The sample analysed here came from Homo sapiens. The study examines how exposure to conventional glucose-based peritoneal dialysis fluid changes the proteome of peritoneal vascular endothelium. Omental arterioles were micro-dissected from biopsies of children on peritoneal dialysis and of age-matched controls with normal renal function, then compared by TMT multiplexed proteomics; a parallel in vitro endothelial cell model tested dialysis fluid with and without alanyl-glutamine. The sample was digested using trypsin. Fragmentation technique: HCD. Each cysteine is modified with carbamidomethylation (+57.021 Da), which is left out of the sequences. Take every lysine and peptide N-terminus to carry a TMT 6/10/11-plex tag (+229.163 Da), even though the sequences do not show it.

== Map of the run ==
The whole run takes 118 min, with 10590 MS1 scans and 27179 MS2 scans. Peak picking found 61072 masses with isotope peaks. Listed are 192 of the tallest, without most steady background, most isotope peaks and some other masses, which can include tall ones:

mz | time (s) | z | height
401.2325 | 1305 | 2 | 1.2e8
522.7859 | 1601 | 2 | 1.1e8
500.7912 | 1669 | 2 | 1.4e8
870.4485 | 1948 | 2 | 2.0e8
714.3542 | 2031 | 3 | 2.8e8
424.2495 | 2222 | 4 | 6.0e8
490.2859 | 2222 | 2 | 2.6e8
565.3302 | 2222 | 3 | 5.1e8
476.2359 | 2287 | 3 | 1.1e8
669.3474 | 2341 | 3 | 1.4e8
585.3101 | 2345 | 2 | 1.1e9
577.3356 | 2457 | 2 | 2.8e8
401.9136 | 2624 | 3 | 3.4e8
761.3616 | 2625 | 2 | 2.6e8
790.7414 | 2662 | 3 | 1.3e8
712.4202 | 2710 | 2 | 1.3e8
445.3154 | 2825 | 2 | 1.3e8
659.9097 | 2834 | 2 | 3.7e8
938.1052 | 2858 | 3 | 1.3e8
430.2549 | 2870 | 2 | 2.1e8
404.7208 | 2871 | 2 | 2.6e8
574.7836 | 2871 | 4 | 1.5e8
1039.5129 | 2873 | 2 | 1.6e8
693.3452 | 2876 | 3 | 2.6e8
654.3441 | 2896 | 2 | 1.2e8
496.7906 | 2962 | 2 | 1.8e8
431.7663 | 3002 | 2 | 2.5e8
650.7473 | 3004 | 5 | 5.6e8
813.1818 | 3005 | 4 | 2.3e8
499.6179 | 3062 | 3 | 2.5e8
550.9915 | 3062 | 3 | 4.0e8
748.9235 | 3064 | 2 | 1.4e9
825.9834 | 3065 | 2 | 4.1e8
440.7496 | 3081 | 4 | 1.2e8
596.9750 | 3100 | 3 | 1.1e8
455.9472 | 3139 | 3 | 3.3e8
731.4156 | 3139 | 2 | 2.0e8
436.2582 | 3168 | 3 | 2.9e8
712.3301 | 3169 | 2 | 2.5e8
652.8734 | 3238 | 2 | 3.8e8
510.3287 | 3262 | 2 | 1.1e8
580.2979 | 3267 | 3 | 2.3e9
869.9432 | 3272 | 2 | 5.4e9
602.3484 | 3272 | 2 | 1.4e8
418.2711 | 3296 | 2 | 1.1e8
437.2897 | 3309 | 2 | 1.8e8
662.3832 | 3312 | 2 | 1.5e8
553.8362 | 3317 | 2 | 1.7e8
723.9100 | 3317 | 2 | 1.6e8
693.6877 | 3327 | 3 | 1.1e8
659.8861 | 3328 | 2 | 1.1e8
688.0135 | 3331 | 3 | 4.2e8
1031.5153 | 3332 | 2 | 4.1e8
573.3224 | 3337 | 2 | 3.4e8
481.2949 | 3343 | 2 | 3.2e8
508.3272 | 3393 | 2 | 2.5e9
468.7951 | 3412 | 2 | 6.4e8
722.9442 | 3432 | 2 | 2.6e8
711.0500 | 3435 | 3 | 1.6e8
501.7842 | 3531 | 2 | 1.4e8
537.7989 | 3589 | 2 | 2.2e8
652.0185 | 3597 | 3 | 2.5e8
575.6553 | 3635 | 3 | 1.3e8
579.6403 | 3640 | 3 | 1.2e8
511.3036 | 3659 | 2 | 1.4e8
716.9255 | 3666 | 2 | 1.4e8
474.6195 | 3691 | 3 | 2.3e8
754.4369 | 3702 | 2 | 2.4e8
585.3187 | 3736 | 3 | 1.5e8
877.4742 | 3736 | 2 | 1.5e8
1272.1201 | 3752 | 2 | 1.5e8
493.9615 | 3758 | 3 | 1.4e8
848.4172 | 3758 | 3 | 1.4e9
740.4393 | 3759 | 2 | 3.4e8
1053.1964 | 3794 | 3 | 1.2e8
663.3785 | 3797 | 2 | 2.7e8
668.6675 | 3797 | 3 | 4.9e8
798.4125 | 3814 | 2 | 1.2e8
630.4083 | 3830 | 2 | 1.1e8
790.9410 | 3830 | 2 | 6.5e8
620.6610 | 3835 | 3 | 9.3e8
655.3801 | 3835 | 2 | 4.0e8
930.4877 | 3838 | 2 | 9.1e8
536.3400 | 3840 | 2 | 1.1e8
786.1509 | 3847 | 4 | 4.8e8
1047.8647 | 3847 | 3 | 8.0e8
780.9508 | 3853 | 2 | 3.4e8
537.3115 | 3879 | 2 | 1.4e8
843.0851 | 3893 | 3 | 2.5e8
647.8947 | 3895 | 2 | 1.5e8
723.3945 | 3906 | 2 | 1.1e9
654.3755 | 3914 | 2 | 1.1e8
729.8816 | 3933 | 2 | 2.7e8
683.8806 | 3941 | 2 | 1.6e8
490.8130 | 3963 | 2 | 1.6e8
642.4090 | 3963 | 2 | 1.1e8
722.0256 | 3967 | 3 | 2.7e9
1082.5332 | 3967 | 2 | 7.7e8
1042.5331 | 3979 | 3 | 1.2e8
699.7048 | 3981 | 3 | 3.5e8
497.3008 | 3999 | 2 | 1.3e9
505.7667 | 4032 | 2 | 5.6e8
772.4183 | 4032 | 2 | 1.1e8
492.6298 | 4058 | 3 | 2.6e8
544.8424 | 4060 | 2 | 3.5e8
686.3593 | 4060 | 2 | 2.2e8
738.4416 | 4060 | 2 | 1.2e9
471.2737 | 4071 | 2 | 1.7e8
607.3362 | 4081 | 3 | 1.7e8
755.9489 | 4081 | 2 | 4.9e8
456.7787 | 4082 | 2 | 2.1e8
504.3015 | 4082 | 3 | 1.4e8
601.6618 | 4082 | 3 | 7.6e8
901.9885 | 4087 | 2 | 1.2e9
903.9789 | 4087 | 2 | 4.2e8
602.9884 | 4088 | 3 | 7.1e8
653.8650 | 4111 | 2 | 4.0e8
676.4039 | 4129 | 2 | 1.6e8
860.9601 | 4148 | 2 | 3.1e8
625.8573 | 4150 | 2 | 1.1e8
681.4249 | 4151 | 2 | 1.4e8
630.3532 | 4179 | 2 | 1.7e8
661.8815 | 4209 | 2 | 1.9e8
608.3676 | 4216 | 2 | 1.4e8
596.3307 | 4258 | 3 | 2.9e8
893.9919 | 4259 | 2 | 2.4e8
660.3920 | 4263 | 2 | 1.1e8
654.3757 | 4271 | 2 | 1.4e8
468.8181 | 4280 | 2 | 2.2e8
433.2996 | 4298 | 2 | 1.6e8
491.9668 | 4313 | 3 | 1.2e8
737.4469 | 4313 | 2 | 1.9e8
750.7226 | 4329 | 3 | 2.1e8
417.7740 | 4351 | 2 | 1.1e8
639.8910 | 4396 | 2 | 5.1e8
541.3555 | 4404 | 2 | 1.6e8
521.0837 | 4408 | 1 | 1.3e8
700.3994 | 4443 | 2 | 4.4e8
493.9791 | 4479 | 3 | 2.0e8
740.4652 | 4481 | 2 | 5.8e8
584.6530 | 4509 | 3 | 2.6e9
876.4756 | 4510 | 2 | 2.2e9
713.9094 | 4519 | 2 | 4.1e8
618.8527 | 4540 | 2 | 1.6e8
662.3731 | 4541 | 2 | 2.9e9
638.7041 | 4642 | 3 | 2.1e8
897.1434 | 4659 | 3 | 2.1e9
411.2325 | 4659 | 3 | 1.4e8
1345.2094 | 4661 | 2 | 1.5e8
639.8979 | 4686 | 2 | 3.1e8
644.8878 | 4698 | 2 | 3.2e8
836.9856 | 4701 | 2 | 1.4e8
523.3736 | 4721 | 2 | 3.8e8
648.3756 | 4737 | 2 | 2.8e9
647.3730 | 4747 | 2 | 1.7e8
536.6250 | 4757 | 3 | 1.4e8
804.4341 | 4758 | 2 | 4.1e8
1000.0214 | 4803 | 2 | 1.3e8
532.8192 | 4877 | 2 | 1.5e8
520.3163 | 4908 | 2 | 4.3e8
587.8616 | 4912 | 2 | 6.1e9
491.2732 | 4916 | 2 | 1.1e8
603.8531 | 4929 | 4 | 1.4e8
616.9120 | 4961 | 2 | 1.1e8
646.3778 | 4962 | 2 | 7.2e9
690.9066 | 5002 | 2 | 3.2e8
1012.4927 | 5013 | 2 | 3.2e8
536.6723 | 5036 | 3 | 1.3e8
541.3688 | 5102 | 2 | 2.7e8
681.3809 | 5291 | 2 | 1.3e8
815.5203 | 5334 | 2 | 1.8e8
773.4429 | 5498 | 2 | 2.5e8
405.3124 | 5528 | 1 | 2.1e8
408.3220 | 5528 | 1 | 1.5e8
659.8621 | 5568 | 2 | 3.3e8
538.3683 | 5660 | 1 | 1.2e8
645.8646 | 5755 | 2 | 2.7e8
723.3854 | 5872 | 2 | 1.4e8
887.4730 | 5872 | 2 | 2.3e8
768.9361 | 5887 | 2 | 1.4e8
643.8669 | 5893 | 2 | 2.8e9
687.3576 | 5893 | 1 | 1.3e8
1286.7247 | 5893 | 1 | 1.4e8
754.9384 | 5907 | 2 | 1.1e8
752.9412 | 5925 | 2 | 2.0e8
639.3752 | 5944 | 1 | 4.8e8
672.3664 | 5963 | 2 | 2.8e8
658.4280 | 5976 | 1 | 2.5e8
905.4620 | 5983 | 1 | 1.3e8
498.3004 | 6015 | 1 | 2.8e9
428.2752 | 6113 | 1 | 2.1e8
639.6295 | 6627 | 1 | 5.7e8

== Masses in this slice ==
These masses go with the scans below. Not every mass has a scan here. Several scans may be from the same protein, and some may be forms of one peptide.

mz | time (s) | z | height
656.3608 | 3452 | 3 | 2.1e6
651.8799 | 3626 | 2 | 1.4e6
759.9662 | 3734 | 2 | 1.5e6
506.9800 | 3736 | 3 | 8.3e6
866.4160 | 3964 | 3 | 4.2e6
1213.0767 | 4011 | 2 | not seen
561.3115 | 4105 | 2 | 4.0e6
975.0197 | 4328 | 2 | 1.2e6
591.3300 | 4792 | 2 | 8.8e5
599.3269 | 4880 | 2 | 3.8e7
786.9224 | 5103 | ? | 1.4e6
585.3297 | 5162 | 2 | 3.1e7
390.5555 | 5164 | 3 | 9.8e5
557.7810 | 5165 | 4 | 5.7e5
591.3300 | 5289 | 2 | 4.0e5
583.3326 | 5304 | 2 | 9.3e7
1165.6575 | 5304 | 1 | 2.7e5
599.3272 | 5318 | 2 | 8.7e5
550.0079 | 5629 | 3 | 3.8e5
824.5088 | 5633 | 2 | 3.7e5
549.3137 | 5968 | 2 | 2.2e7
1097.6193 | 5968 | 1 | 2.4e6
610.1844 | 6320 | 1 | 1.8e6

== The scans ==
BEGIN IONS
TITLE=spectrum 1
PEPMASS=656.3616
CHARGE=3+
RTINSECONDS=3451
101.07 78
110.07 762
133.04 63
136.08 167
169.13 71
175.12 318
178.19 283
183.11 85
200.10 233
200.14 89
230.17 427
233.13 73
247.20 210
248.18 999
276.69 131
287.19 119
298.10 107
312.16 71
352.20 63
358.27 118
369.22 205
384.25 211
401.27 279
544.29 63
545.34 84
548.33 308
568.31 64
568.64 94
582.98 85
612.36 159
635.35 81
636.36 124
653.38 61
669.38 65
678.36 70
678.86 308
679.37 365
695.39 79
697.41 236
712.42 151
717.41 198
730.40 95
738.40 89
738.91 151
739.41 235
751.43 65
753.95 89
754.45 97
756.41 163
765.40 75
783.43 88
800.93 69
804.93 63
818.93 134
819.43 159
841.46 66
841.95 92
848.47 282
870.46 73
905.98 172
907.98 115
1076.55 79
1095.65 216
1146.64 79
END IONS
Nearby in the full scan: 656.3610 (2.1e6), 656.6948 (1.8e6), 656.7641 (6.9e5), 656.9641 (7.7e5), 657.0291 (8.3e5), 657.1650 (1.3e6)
Ions assigned:
- tag ion, 230.17
- y1, 175.12
- b2, 384.25
- y3, 369.22
- imm(Y), 136.08
- b6, 756.41
- b4, 612.36
- y5-NH3, 636.36
- b1, 287.19
- b6-H2O, 738.40
- imm(Q), 101.07
- y12++, 678.36
- b5, 669.38
- y3-NH3, 352.20
- y5, 653.38
Candidate: GPLDGSPYAQVQRPPR
Match probability: 0.99

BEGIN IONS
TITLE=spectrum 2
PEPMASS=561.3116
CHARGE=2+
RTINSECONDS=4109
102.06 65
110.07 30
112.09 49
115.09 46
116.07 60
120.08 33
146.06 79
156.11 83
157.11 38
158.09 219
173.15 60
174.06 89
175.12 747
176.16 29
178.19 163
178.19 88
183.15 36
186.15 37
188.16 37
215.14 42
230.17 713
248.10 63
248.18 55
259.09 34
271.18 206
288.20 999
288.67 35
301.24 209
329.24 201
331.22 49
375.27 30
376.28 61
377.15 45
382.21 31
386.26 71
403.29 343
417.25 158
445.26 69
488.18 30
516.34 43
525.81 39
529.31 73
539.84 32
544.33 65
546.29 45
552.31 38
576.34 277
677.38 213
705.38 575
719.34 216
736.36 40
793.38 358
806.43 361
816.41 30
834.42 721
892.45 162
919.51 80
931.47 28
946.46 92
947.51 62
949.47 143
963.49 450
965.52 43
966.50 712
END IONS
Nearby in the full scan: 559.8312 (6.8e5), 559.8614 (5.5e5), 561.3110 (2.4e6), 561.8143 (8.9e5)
Ions assigned:
- y2, 288.20
- y1, 175.12
- b5, 834.42
- tag ion, 230.17
- b4, 705.38
- a5, 806.43
- y6, 793.38
- b3, 576.34
- y1-NH3, 158.09
- y5-NH3, 719.34
- a4, 677.38
- a1, 301.24
- y2-NH3, 271.18
- b1, 329.24
- y3, 417.25
- a6, 919.51
- b2, 386.26
- imm(E), 102.06
- internal GW[Trp->Kynurenin], 248.10
- b6, 947.51
- imm(R-NH3), 112.09
- internal GW[Trp->Kynurenin]E, 377.15
- y4, 546.29
- y5, 736.36
- y1-H2O, 157.11
- prec-H2O++, 552.31
- internal EE, 259.09
- b5-H2O, 816.41
Candidate: VGW[Trp->Kynurenin]EELR
Match probability: 0.90

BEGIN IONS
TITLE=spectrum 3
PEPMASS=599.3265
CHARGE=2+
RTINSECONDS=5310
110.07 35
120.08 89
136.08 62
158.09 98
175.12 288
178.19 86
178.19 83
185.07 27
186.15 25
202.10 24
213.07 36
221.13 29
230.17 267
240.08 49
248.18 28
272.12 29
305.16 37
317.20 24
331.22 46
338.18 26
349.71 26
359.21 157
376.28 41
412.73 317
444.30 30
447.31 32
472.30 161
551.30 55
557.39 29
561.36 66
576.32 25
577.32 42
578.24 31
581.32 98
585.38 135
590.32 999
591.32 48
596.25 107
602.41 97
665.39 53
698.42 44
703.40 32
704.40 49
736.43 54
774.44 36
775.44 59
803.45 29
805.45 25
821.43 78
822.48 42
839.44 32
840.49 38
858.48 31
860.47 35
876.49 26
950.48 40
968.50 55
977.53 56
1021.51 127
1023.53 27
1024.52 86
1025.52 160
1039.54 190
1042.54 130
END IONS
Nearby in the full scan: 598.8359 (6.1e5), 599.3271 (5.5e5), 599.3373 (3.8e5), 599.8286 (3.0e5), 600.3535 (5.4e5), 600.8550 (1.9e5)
Ions assigned:
- prec-H2O++, 590.32
- y1, 175.12
- tag ion, 230.17
- b2, 472.30
- b1, 359.21
- b3, 585.38
- y4-NH3, 596.25
- y1-NH3, 158.09
- imm(Y), 136.08
- a1, 331.22
- b5, 860.47
- y6, 839.44
- a2, 444.30
- b4, 803.45
- a3, 557.39
- b6, 1023.53
- y2, 338.18
Candidate: ELLW[Dioxidation]GYR
Match probability: 0.90

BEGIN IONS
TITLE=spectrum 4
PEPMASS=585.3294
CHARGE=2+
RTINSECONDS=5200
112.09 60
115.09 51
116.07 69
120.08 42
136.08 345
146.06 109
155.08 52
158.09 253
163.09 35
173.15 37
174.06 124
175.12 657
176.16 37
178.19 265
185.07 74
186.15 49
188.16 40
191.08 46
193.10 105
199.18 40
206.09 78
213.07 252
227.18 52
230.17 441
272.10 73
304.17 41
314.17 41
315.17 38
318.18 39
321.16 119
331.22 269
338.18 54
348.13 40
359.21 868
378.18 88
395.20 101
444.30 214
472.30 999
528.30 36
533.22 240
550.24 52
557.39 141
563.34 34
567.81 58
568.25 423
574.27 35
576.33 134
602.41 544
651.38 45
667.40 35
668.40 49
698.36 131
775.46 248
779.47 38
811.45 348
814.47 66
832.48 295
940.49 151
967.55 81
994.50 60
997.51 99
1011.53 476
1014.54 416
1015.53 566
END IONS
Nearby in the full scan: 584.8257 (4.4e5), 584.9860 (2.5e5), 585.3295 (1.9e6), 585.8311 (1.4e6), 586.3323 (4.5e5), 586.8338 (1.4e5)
Against scan 3, this peptide measures about 27.99 Da lighter. The peaks in common include scan 3's b1, b2, y1 and y2. Moved by the same mass: scan 3's b4 to 775.46, b5 to 832.48, y6 to 811.45.
Ions assigned:
- b2, 472.30
- b1, 359.21
- y1, 175.12
- tag ion, 230.17
- y4-NH3, 568.25
- y6, 811.45
- imm(Y), 136.08
- b5, 832.48
- a1, 331.22
- y1-NH3, 158.09
- b4, 775.46
- a2, 444.30
- a3, 557.39
- prec-H2O++, 576.33
- y5, 698.36
- y2-NH3, 321.16
- y3, 395.20
- y3-NH3, 378.18
- b5-H2O, 814.47
- imm(R-NH3), 112.09
- y2, 338.18
- internal LL, 227.18
- internal LW[Trp->Kynurenin], 304.17
- internal LL-CO, 199.18
Candidate: ELLW[Trp->Kynurenin]GYR
Match probability: 0.90

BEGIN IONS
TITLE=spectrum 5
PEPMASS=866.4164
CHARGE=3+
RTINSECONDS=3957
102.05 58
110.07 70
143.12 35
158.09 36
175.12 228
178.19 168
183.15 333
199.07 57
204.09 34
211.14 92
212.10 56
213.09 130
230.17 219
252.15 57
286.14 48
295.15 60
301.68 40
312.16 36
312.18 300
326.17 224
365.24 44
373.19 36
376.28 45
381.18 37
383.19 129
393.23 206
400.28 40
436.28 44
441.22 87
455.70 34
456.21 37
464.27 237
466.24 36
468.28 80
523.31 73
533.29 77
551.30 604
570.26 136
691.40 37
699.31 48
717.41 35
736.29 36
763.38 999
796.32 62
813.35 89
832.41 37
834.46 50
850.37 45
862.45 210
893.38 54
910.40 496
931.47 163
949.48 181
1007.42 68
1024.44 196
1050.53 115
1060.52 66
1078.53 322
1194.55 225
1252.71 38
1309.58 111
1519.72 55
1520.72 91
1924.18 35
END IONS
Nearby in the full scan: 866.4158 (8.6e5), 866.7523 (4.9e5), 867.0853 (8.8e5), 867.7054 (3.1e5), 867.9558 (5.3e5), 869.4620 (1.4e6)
Ions assigned:
- b5, 763.38
- b3, 551.30
- y7, 910.40
- internal PI-CO, 183.15
- b8, 1078.53
- y2, 312.18
- b2, 464.27
- y1, 175.12
- y10, 1194.55
- internal PID, 326.17
- tag ion, 230.17
- b6, 862.45
- b1, 393.23
- y8, 1024.44
- b7, 949.48
- b7-H2O, 931.47
- y4, 570.26
- internal PD, 213.09
- internal PIDG, 383.19
- a8, 1050.53
- y11, 1309.58
- internal PI, 211.14
- y13 M+1, 1520.72
- y6, 813.35
- y3, 441.22
- b3-H2O, 533.29
- a3, 523.31
- imm(H), 110.07
- y8-NH3, 1007.42
- b8-H2O, 1060.52
- y6-NH3, 796.32
- y2-NH3, 295.15
- imm(E), 102.05
- internal NP, 212.10
- y13, 1519.72
- y7-NH3, 893.38
- a6, 834.46
- internal IDG, 286.14
- y5, 699.31
- a2, 436.28
- a1, 365.24
- y7++ M+1, 456.21
- internal PNEEEH, 736.29
- y1-NH3, 158.09
- internal PDV, 312.16
- y7++, 455.70
Candidate: YASPDVSEPIDGLNPNEEEHR
Match probability: 0.99

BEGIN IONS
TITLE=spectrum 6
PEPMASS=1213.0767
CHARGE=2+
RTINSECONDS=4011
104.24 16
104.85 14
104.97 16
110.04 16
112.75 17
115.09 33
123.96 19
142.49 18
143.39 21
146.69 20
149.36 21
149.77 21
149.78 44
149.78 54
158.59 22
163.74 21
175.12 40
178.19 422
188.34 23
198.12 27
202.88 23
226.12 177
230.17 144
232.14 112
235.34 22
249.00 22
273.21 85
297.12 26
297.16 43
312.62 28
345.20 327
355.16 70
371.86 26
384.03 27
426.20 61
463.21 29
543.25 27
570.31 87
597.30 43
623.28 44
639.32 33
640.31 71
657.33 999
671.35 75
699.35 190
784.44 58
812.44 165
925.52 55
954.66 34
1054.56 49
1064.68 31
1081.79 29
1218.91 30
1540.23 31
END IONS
Ions assigned:
- y6, 657.33
- b1, 345.20
- b4, 699.35
- internal PQ, 226.12
- b5, 812.44
- tag ion, 230.17
- y2, 232.14
- b3, 570.31
- a4, 671.35
- y6-NH3, 640.31
- internal PQE, 355.16
- internal PQAE, 426.20
- a5, 784.44
- b6, 925.52
- b7, 1054.56
- internal PQA, 297.16
- y1, 175.12
- y6-H2O, 639.32
- internal PQ-CO, 198.12
- y5-NH3, 543.25
Candidate: DPQELLEGGNQGEGDPQAEGR
Match probability: 0.90

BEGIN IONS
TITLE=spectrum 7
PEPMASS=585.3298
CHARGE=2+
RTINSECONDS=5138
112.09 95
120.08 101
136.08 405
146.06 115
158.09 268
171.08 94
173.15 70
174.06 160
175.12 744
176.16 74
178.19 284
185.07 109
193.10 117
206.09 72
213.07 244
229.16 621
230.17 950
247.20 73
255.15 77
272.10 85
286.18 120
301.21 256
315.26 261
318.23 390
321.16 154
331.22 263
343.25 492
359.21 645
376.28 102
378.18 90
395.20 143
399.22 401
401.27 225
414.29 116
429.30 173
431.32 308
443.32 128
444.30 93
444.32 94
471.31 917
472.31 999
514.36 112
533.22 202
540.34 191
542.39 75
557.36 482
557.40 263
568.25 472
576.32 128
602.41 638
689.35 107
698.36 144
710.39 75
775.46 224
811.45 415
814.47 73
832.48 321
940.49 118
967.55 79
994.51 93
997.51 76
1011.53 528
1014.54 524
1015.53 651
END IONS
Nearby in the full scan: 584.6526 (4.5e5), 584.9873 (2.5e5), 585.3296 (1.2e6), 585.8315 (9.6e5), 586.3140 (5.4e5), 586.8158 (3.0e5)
The same precursor as scan 4. The peaks in common include that scan's b1, b4, b5, y1, y3, y5 and y6.
Ions assigned:
- tag ion, 230.17
- y1, 175.12
- b1, 359.21
- y4-NH3, 568.25
- y6, 811.45
- imm(Y), 136.08
- b5, 832.48
- y1-NH3, 158.09
- a1, 331.22
- b4, 775.46
- y2-NH3, 321.16
- y5, 698.36
- y3, 395.20
- prec-H2O++, 576.32
- imm(R-NH3), 112.09
- a2, 444.30
- y3-NH3, 378.18
- b5-H2O, 814.47
Candidate: ELLW[Trp->Kynurenin]GYR
Match probability: 0.90

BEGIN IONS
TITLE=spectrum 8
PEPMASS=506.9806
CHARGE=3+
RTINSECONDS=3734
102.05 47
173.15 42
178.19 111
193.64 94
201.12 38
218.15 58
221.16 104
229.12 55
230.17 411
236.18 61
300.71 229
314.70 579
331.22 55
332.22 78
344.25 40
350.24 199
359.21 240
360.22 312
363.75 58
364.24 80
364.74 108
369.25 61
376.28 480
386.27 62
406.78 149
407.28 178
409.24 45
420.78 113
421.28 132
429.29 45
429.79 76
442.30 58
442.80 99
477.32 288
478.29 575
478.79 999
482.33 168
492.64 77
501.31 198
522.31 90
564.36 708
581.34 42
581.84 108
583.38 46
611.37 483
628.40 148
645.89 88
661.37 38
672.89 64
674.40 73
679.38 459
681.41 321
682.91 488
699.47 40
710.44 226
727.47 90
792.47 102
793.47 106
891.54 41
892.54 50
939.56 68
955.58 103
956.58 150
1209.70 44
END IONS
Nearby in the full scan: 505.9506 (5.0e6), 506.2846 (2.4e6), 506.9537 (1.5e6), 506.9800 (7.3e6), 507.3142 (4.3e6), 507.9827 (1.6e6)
Ions assigned:
- y3, 564.36
- b3++, 314.70
- b6++, 478.29
- b3-NH3, 611.37
- y1, 376.28
- y4, 679.38
- tag ion, 230.17
- y2, 477.32
- b4-NH3, 710.44
- b2-NH3, 482.33
- b3, 628.40
- b5++, 420.78
- b6, 955.58
- y5, 792.47
- b1++, 193.64
- b4, 727.47
- b4++, 364.24
- b1, 386.27
- internal EV, 229.12
- imm(E), 102.05
- y6, 891.54
- a4, 699.47
- y4-H2O, 661.37
- internal EV-CO, 201.12
Candidate: RLEVLDSTK
Match probability: 0.99

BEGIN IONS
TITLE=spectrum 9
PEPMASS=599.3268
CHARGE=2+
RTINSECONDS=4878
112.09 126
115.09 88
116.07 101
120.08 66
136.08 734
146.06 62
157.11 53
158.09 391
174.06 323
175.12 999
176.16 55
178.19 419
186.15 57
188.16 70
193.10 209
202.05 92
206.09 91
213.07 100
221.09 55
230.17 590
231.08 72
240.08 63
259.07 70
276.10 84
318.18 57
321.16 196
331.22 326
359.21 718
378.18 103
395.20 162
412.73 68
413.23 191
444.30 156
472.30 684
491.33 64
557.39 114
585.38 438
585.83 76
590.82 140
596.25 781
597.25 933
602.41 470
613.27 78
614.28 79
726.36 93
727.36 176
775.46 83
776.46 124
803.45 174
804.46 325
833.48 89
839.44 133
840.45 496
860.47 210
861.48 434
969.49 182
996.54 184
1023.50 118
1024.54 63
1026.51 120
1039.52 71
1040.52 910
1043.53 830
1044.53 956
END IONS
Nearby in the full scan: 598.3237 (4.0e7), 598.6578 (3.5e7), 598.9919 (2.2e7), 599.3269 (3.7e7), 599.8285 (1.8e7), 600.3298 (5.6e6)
Same precursor as scan 3, but 7 min earlier. Recurring here: that scan's b1, b2, b3, b4, b5, y1 and y6.
Ions assigned:
- y1, 175.12
- y4-NH3, 596.25
- imm(Y), 136.08
- b1, 359.21
- b2, 472.30
- tag ion, 230.17
- b3, 585.38
- y1-NH3, 158.09
- a1, 331.22
- b5, 860.47
- y2-NH3, 321.16
- b4, 803.45
- y3, 395.20
- a2, 444.30
- y6, 839.44
- imm(R-NH3), 112.09
- a3, 557.39
- y3-NH3, 378.18
- y5, 726.36
- a4, 775.46
- y4, 613.27
- y1-H2O, 157.11
Candidate: ELLW[Dioxidation]GYR
Match probability: 0.90

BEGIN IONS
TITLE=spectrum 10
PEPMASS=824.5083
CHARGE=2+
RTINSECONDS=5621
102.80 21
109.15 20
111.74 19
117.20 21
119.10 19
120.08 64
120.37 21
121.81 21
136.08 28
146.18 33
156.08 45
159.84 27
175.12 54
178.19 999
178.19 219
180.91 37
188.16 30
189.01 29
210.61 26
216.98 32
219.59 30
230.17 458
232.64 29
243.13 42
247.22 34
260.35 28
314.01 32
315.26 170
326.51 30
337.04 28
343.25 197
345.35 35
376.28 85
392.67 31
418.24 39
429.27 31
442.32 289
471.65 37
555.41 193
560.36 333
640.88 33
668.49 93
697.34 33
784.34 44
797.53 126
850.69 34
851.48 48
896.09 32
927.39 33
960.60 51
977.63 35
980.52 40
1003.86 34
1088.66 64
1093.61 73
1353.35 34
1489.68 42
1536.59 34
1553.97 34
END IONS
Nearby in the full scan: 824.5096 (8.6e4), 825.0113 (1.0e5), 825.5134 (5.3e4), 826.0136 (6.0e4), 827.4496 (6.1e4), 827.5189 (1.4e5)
Ions assigned:
- tag ion, 230.17
- y3, 560.36
- b2, 442.32
- b1, 343.25
- b3, 555.41
- a1, 315.26
- b5, 797.53
- b4, 668.49
- y1, 376.28
- y7, 1093.61
- b7, 1088.66
- b6, 960.60
- y5, 851.48
- y6, 980.52
- imm(Y), 136.08
Candidate: IVILEYQPSK
Match probability: 0.99

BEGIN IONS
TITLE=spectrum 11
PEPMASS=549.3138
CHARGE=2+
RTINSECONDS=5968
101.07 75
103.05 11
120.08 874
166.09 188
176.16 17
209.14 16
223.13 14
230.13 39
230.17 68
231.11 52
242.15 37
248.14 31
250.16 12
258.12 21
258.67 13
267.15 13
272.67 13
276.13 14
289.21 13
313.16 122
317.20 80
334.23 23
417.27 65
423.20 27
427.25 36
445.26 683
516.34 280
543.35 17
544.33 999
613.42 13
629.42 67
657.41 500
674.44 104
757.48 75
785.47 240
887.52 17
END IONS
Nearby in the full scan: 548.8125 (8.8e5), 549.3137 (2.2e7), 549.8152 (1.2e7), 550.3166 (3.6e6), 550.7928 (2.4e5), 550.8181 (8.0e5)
Ions assigned:
- b3, 544.33
- imm(F), 120.08
- b2, 445.26
- b4, 657.41
- a3, 516.34
- b5, 785.47
- y1, 166.09
- y2, 313.16
- b1, 317.20
- imm(Q), 101.07
- a5, 757.48
- tag ion, 230.17
- a4, 629.42
- a2, 417.27
- internal LQ, 242.15
- b2-H2O, 427.25
- internal QF-CO, 248.14
- y3-H2O, 423.20
- internal QF, 276.13
- a1, 289.21
Candidate: SQVLQFF
Match probability: 0.99

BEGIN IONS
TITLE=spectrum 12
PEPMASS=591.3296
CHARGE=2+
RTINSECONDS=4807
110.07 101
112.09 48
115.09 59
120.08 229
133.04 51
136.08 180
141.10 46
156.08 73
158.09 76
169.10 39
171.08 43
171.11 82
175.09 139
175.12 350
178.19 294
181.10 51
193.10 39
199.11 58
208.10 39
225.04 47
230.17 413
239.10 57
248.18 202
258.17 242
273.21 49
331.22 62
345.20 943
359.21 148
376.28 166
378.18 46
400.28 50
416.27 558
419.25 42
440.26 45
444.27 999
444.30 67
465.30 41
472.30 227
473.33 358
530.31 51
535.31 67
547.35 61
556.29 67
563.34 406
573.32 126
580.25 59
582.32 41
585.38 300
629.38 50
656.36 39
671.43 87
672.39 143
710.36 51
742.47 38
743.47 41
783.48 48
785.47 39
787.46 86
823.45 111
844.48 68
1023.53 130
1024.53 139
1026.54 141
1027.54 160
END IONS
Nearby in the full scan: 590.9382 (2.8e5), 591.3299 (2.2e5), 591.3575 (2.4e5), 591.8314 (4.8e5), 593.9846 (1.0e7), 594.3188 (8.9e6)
Against scan 7, the neutral mass is about 12.00 Da heavier. Recurring here: that scan's b1 and y1. Shifted by that mass: scan 7's b4 to 787.46, b5 to 844.48, y5 to 710.36, y6 to 823.45.
Ions assigned:
- tag ion, 230.17
- y1, 175.12
- b3, 585.38
- b2, 472.30
- imm(Y), 136.08
- b1, 359.21
- y6, 823.45
- b4, 787.46
- y1-NH3, 158.09
- b5, 844.48
- a2, 444.30
- a1, 331.22
- y4-NH3, 580.25
- y5, 710.36
- imm(R-NH3), 112.09
- y3-NH3, 378.18
- prec-H2O++, 582.32
Candidate: ELLW[Oxidation]GYR
Match probability: 0.90

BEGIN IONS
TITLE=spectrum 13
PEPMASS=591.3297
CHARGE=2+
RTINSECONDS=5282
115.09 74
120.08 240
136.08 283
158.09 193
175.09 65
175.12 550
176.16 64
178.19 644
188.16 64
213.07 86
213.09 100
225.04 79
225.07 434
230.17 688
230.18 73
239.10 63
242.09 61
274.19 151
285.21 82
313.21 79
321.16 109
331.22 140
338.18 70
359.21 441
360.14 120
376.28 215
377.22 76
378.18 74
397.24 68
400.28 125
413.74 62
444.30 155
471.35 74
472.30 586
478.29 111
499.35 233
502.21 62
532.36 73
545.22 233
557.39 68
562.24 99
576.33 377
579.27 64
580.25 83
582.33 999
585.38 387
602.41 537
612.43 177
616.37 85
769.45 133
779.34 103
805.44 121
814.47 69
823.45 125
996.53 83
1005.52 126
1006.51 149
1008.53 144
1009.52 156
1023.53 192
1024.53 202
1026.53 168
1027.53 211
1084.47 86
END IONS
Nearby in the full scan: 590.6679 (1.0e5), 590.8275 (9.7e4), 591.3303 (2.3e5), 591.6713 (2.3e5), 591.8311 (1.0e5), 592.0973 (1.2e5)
The same precursor as scan 12, but 8 min later. Shared peaks include scan 12's b1, b2, b3, y1 and y6.
Ions assigned:
- prec-H2O++, 582.33
- tag ion, 230.17
- b2, 472.30
- y1, 175.12
- b1, 359.21
- b3, 585.38
- imm(Y), 136.08
- y1-NH3, 158.09
- a2, 444.30
- a1, 331.22
- b4-H2O, 769.45
- y6, 823.45
- y2-NH3, 321.16
- y4-NH3, 580.25
- y3-NH3, 378.18
- y2, 338.18
- a3, 557.39
- y4-H2O, 579.27
Candidate: ELLW[Oxidation]GYR
Match probability: 0.65
Other contenders: something else (confidence 0.35)

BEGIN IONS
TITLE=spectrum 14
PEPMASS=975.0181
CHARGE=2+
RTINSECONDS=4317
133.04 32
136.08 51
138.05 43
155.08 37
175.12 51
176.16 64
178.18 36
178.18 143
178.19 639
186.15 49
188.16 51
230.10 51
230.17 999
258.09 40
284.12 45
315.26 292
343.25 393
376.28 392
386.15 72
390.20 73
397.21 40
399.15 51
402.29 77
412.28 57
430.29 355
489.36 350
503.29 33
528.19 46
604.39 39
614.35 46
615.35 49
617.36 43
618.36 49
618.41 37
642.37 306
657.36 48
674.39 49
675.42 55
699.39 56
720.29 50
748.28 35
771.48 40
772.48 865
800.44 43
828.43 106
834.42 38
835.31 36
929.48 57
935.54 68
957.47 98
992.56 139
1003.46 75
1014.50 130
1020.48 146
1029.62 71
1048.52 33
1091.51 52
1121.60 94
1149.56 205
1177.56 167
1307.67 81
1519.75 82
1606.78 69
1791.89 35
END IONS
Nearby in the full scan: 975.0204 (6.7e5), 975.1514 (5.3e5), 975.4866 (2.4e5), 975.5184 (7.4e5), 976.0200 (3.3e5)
Ions assigned:
- tag ion, 230.17
- y5, 772.48
- b1, 343.25
- y1, 376.28
- b2, 430.29
- y2, 489.36
- b4, 642.37
- a1, 315.26
- a9, 1149.56
- b9, 1177.56
- y7, 992.56
- b8, 1014.50
- b6, 828.43
- b7, 957.47
- y8, 1121.60
- y12, 1519.75
- y10, 1307.67
- a2, 402.29
- y13, 1606.78
- y6, 935.54
- b2-H2O, 412.28
- a7, 929.48
- b5, 699.39
- y4, 675.42
- internal PDGE, 399.15
- imm(Y), 136.08
- internal PDGEE, 528.19
- internal PGE, 284.12
- a6, 800.44
- internal PGEL, 397.21
- internal PG, 155.08
- y3, 618.41
Candidate: ISPDGEEGYPGELK
Match probability: 0.99

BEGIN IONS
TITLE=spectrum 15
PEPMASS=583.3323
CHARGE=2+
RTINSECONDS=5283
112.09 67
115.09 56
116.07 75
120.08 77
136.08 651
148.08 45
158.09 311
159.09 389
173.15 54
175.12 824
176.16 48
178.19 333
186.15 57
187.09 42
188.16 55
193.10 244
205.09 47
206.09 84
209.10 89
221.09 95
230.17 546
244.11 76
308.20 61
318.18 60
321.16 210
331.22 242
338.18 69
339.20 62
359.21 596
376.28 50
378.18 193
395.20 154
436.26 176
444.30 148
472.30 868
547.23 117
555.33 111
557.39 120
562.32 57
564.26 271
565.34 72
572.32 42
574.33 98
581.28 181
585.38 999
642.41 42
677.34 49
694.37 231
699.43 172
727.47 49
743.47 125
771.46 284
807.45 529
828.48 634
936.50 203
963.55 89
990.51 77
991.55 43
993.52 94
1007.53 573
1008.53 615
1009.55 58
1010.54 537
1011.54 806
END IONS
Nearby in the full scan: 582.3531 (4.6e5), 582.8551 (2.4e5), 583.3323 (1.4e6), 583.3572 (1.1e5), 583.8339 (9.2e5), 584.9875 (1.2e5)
Relative to scan 4, the neutral mass is about 3.99 Da lighter. Recurring here: scan 4's b1, b2, y1, y2 and y3. Moved by the same mass: scan 4's b4 to 771.46, b5 to 828.48, y5 to 694.37, y6 to 807.45.
Ions assigned:
- b3, 585.38
- b2, 472.30
- y1, 175.12
- imm(Y), 136.08
- b5, 828.48
- b1, 359.21
- tag ion, 230.17
- y6, 807.45
- imm(W), 159.09
- y1-NH3, 158.09
- b4, 771.46
- y4-NH3, 564.26
- internal GY-CO, 193.10
- a1, 331.22
- y5, 694.37
- y2-NH3, 321.16
- y3-NH3, 378.18
- y4, 581.28
- y3, 395.20
- a2, 444.30
- a4, 743.47
- a3, 557.39
- prec-H2O++, 574.33
- internal GY, 221.09
- a6, 963.55
- internal WG, 244.11
- y2, 338.18
- imm(R-NH3), 112.09
- y5-NH3, 677.34
- b6, 991.55
Candidate: ELLWGYR
Match probability: 0.95
Other contenders: EILWGYR (confidence 0.05)
I/L variants: identical fragment masses.

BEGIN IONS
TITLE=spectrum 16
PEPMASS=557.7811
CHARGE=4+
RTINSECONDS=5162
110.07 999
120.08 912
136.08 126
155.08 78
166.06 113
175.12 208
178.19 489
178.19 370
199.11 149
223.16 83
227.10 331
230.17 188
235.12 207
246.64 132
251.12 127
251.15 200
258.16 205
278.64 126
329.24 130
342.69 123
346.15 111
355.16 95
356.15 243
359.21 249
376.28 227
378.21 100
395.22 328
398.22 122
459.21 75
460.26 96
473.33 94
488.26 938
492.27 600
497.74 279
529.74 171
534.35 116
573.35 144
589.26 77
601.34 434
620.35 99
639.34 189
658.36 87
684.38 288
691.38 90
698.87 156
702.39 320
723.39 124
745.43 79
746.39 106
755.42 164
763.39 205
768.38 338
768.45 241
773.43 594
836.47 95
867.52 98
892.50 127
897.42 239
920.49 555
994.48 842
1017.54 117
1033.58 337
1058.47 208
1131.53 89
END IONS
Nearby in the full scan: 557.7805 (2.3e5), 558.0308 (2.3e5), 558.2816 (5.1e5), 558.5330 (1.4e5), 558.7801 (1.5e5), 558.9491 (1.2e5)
Ions assigned:
- imm(H), 110.07
- b2, 488.26
- imm(F), 120.08
- y8-CH4SO, 994.48
- y4-CH4SO, 492.27
- b5, 773.43
- b6, 920.49
- b3, 601.34
- y6-CH4SO, 768.38
- b7, 1033.58
- internal PE, 227.10
- y3-CH4SO, 395.22
- b4, 702.39
- b4-H2O, 684.38
- y8-CH4SO++, 497.74
- b1, 359.21
- internal PEE, 356.15
- y7-CH4SO, 897.42
- y8, 1058.47
- y1, 175.12
- y5+++, 235.12
- b11++, 763.39
- y2-CH4SO, 258.16
- internal LH, 251.15
- y5-CH4SO, 639.34
- tag ion, 230.17
- y8++, 529.74
- b5-H2O, 755.42
- b10++, 698.87
- internal PE-CO, 199.11
- a3, 573.35
- y4-CH4SO++, 246.64
- a6, 892.50
- y4++, 278.64
- internal FLH, 398.22
- a2, 460.26
- y9-CH4SO, 1131.53
- internal LH-CO, 223.16
- a5, 745.43
- y9-H2O++, 589.26
- y3, 459.21
Candidate: EELTAFLHPEEFPHM[Oxidation]R
Match probability: 0.99
Likely co-fragmented peptide: VPINDVLAEDK (3+, m/z 557.66): y1 376.28, y3 620.35, y4 691.38, b5 768.45, b6 867.52

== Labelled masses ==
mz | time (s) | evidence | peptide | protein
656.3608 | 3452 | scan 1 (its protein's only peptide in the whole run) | GPLDGSPYAQVQRPPR | TNS2 (rests on one peptide)
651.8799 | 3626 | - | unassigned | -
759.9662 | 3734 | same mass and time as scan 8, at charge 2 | RLEVLDSTK | UQCRFS1P1 (or a close relative)
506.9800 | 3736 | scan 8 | RLEVLDSTK | UQCRFS1P1 (or a close relative)
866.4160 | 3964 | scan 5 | YASPDVSEPIDGLNPNEEEHR | CD36
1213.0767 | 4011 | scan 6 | DPQELLEGGNQGEGDPQAEGR | PPM1F
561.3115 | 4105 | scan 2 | VGW[Trp->Kynurenin]EELR | RCN3
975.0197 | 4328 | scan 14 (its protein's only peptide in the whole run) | ISPDGEEGYPGELK | GALM (rests on one peptide)
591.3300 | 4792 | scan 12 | ELLW[Oxidation]GYR | CD36 (or a close relative)
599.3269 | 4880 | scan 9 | ELLW[Dioxidation]GYR | CD36 (or a close relative)
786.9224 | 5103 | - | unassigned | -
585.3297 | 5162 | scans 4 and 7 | ELLW[Trp->Kynurenin]GYR | CD36 (or a close relative)
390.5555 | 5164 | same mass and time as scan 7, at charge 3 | ELLW[Trp->Kynurenin]GYR | CD36 (or a close relative)
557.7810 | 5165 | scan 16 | EELTAFLHPEEFPHM[Oxidation]R | RCN3
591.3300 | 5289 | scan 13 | ELLW[Oxidation]GYR (uncertain) | CD36 (or a close relative), if the peptide is right
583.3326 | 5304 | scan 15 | ELLWGYR | CD36 (or a close relative)
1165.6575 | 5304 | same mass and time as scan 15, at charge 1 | ELLWGYR | CD36 (or a close relative)
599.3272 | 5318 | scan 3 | ELLW[Dioxidation]GYR | CD36 (or a close relative)
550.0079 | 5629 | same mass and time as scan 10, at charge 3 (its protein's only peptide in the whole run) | IVILEYQPSK | SF3B3 (rests on one peptide)
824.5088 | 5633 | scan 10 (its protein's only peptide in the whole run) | IVILEYQPSK | SF3B3 (rests on one peptide)
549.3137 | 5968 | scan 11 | SQVLQFF | CD36
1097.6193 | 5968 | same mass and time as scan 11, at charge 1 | SQVLQFF | CD36
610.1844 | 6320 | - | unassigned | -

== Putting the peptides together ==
- Scans 2 and 16: 2 peptides of Reticulocalbin-3 (RCN3, Q96D15). These scans cover residues 133-139 and 186-201 of its 328 residues.
- Scans 3, 4, 5, 7, 9, 11, 12 and 15: 3 peptides of Platelet glycoprotein 4 (CD36, P16671). These scans cover residues 177-183, 261-267 and 348-368 of its 472 residues. 1 of the peptides could also come from a close relative. Scan 13 may belong here too.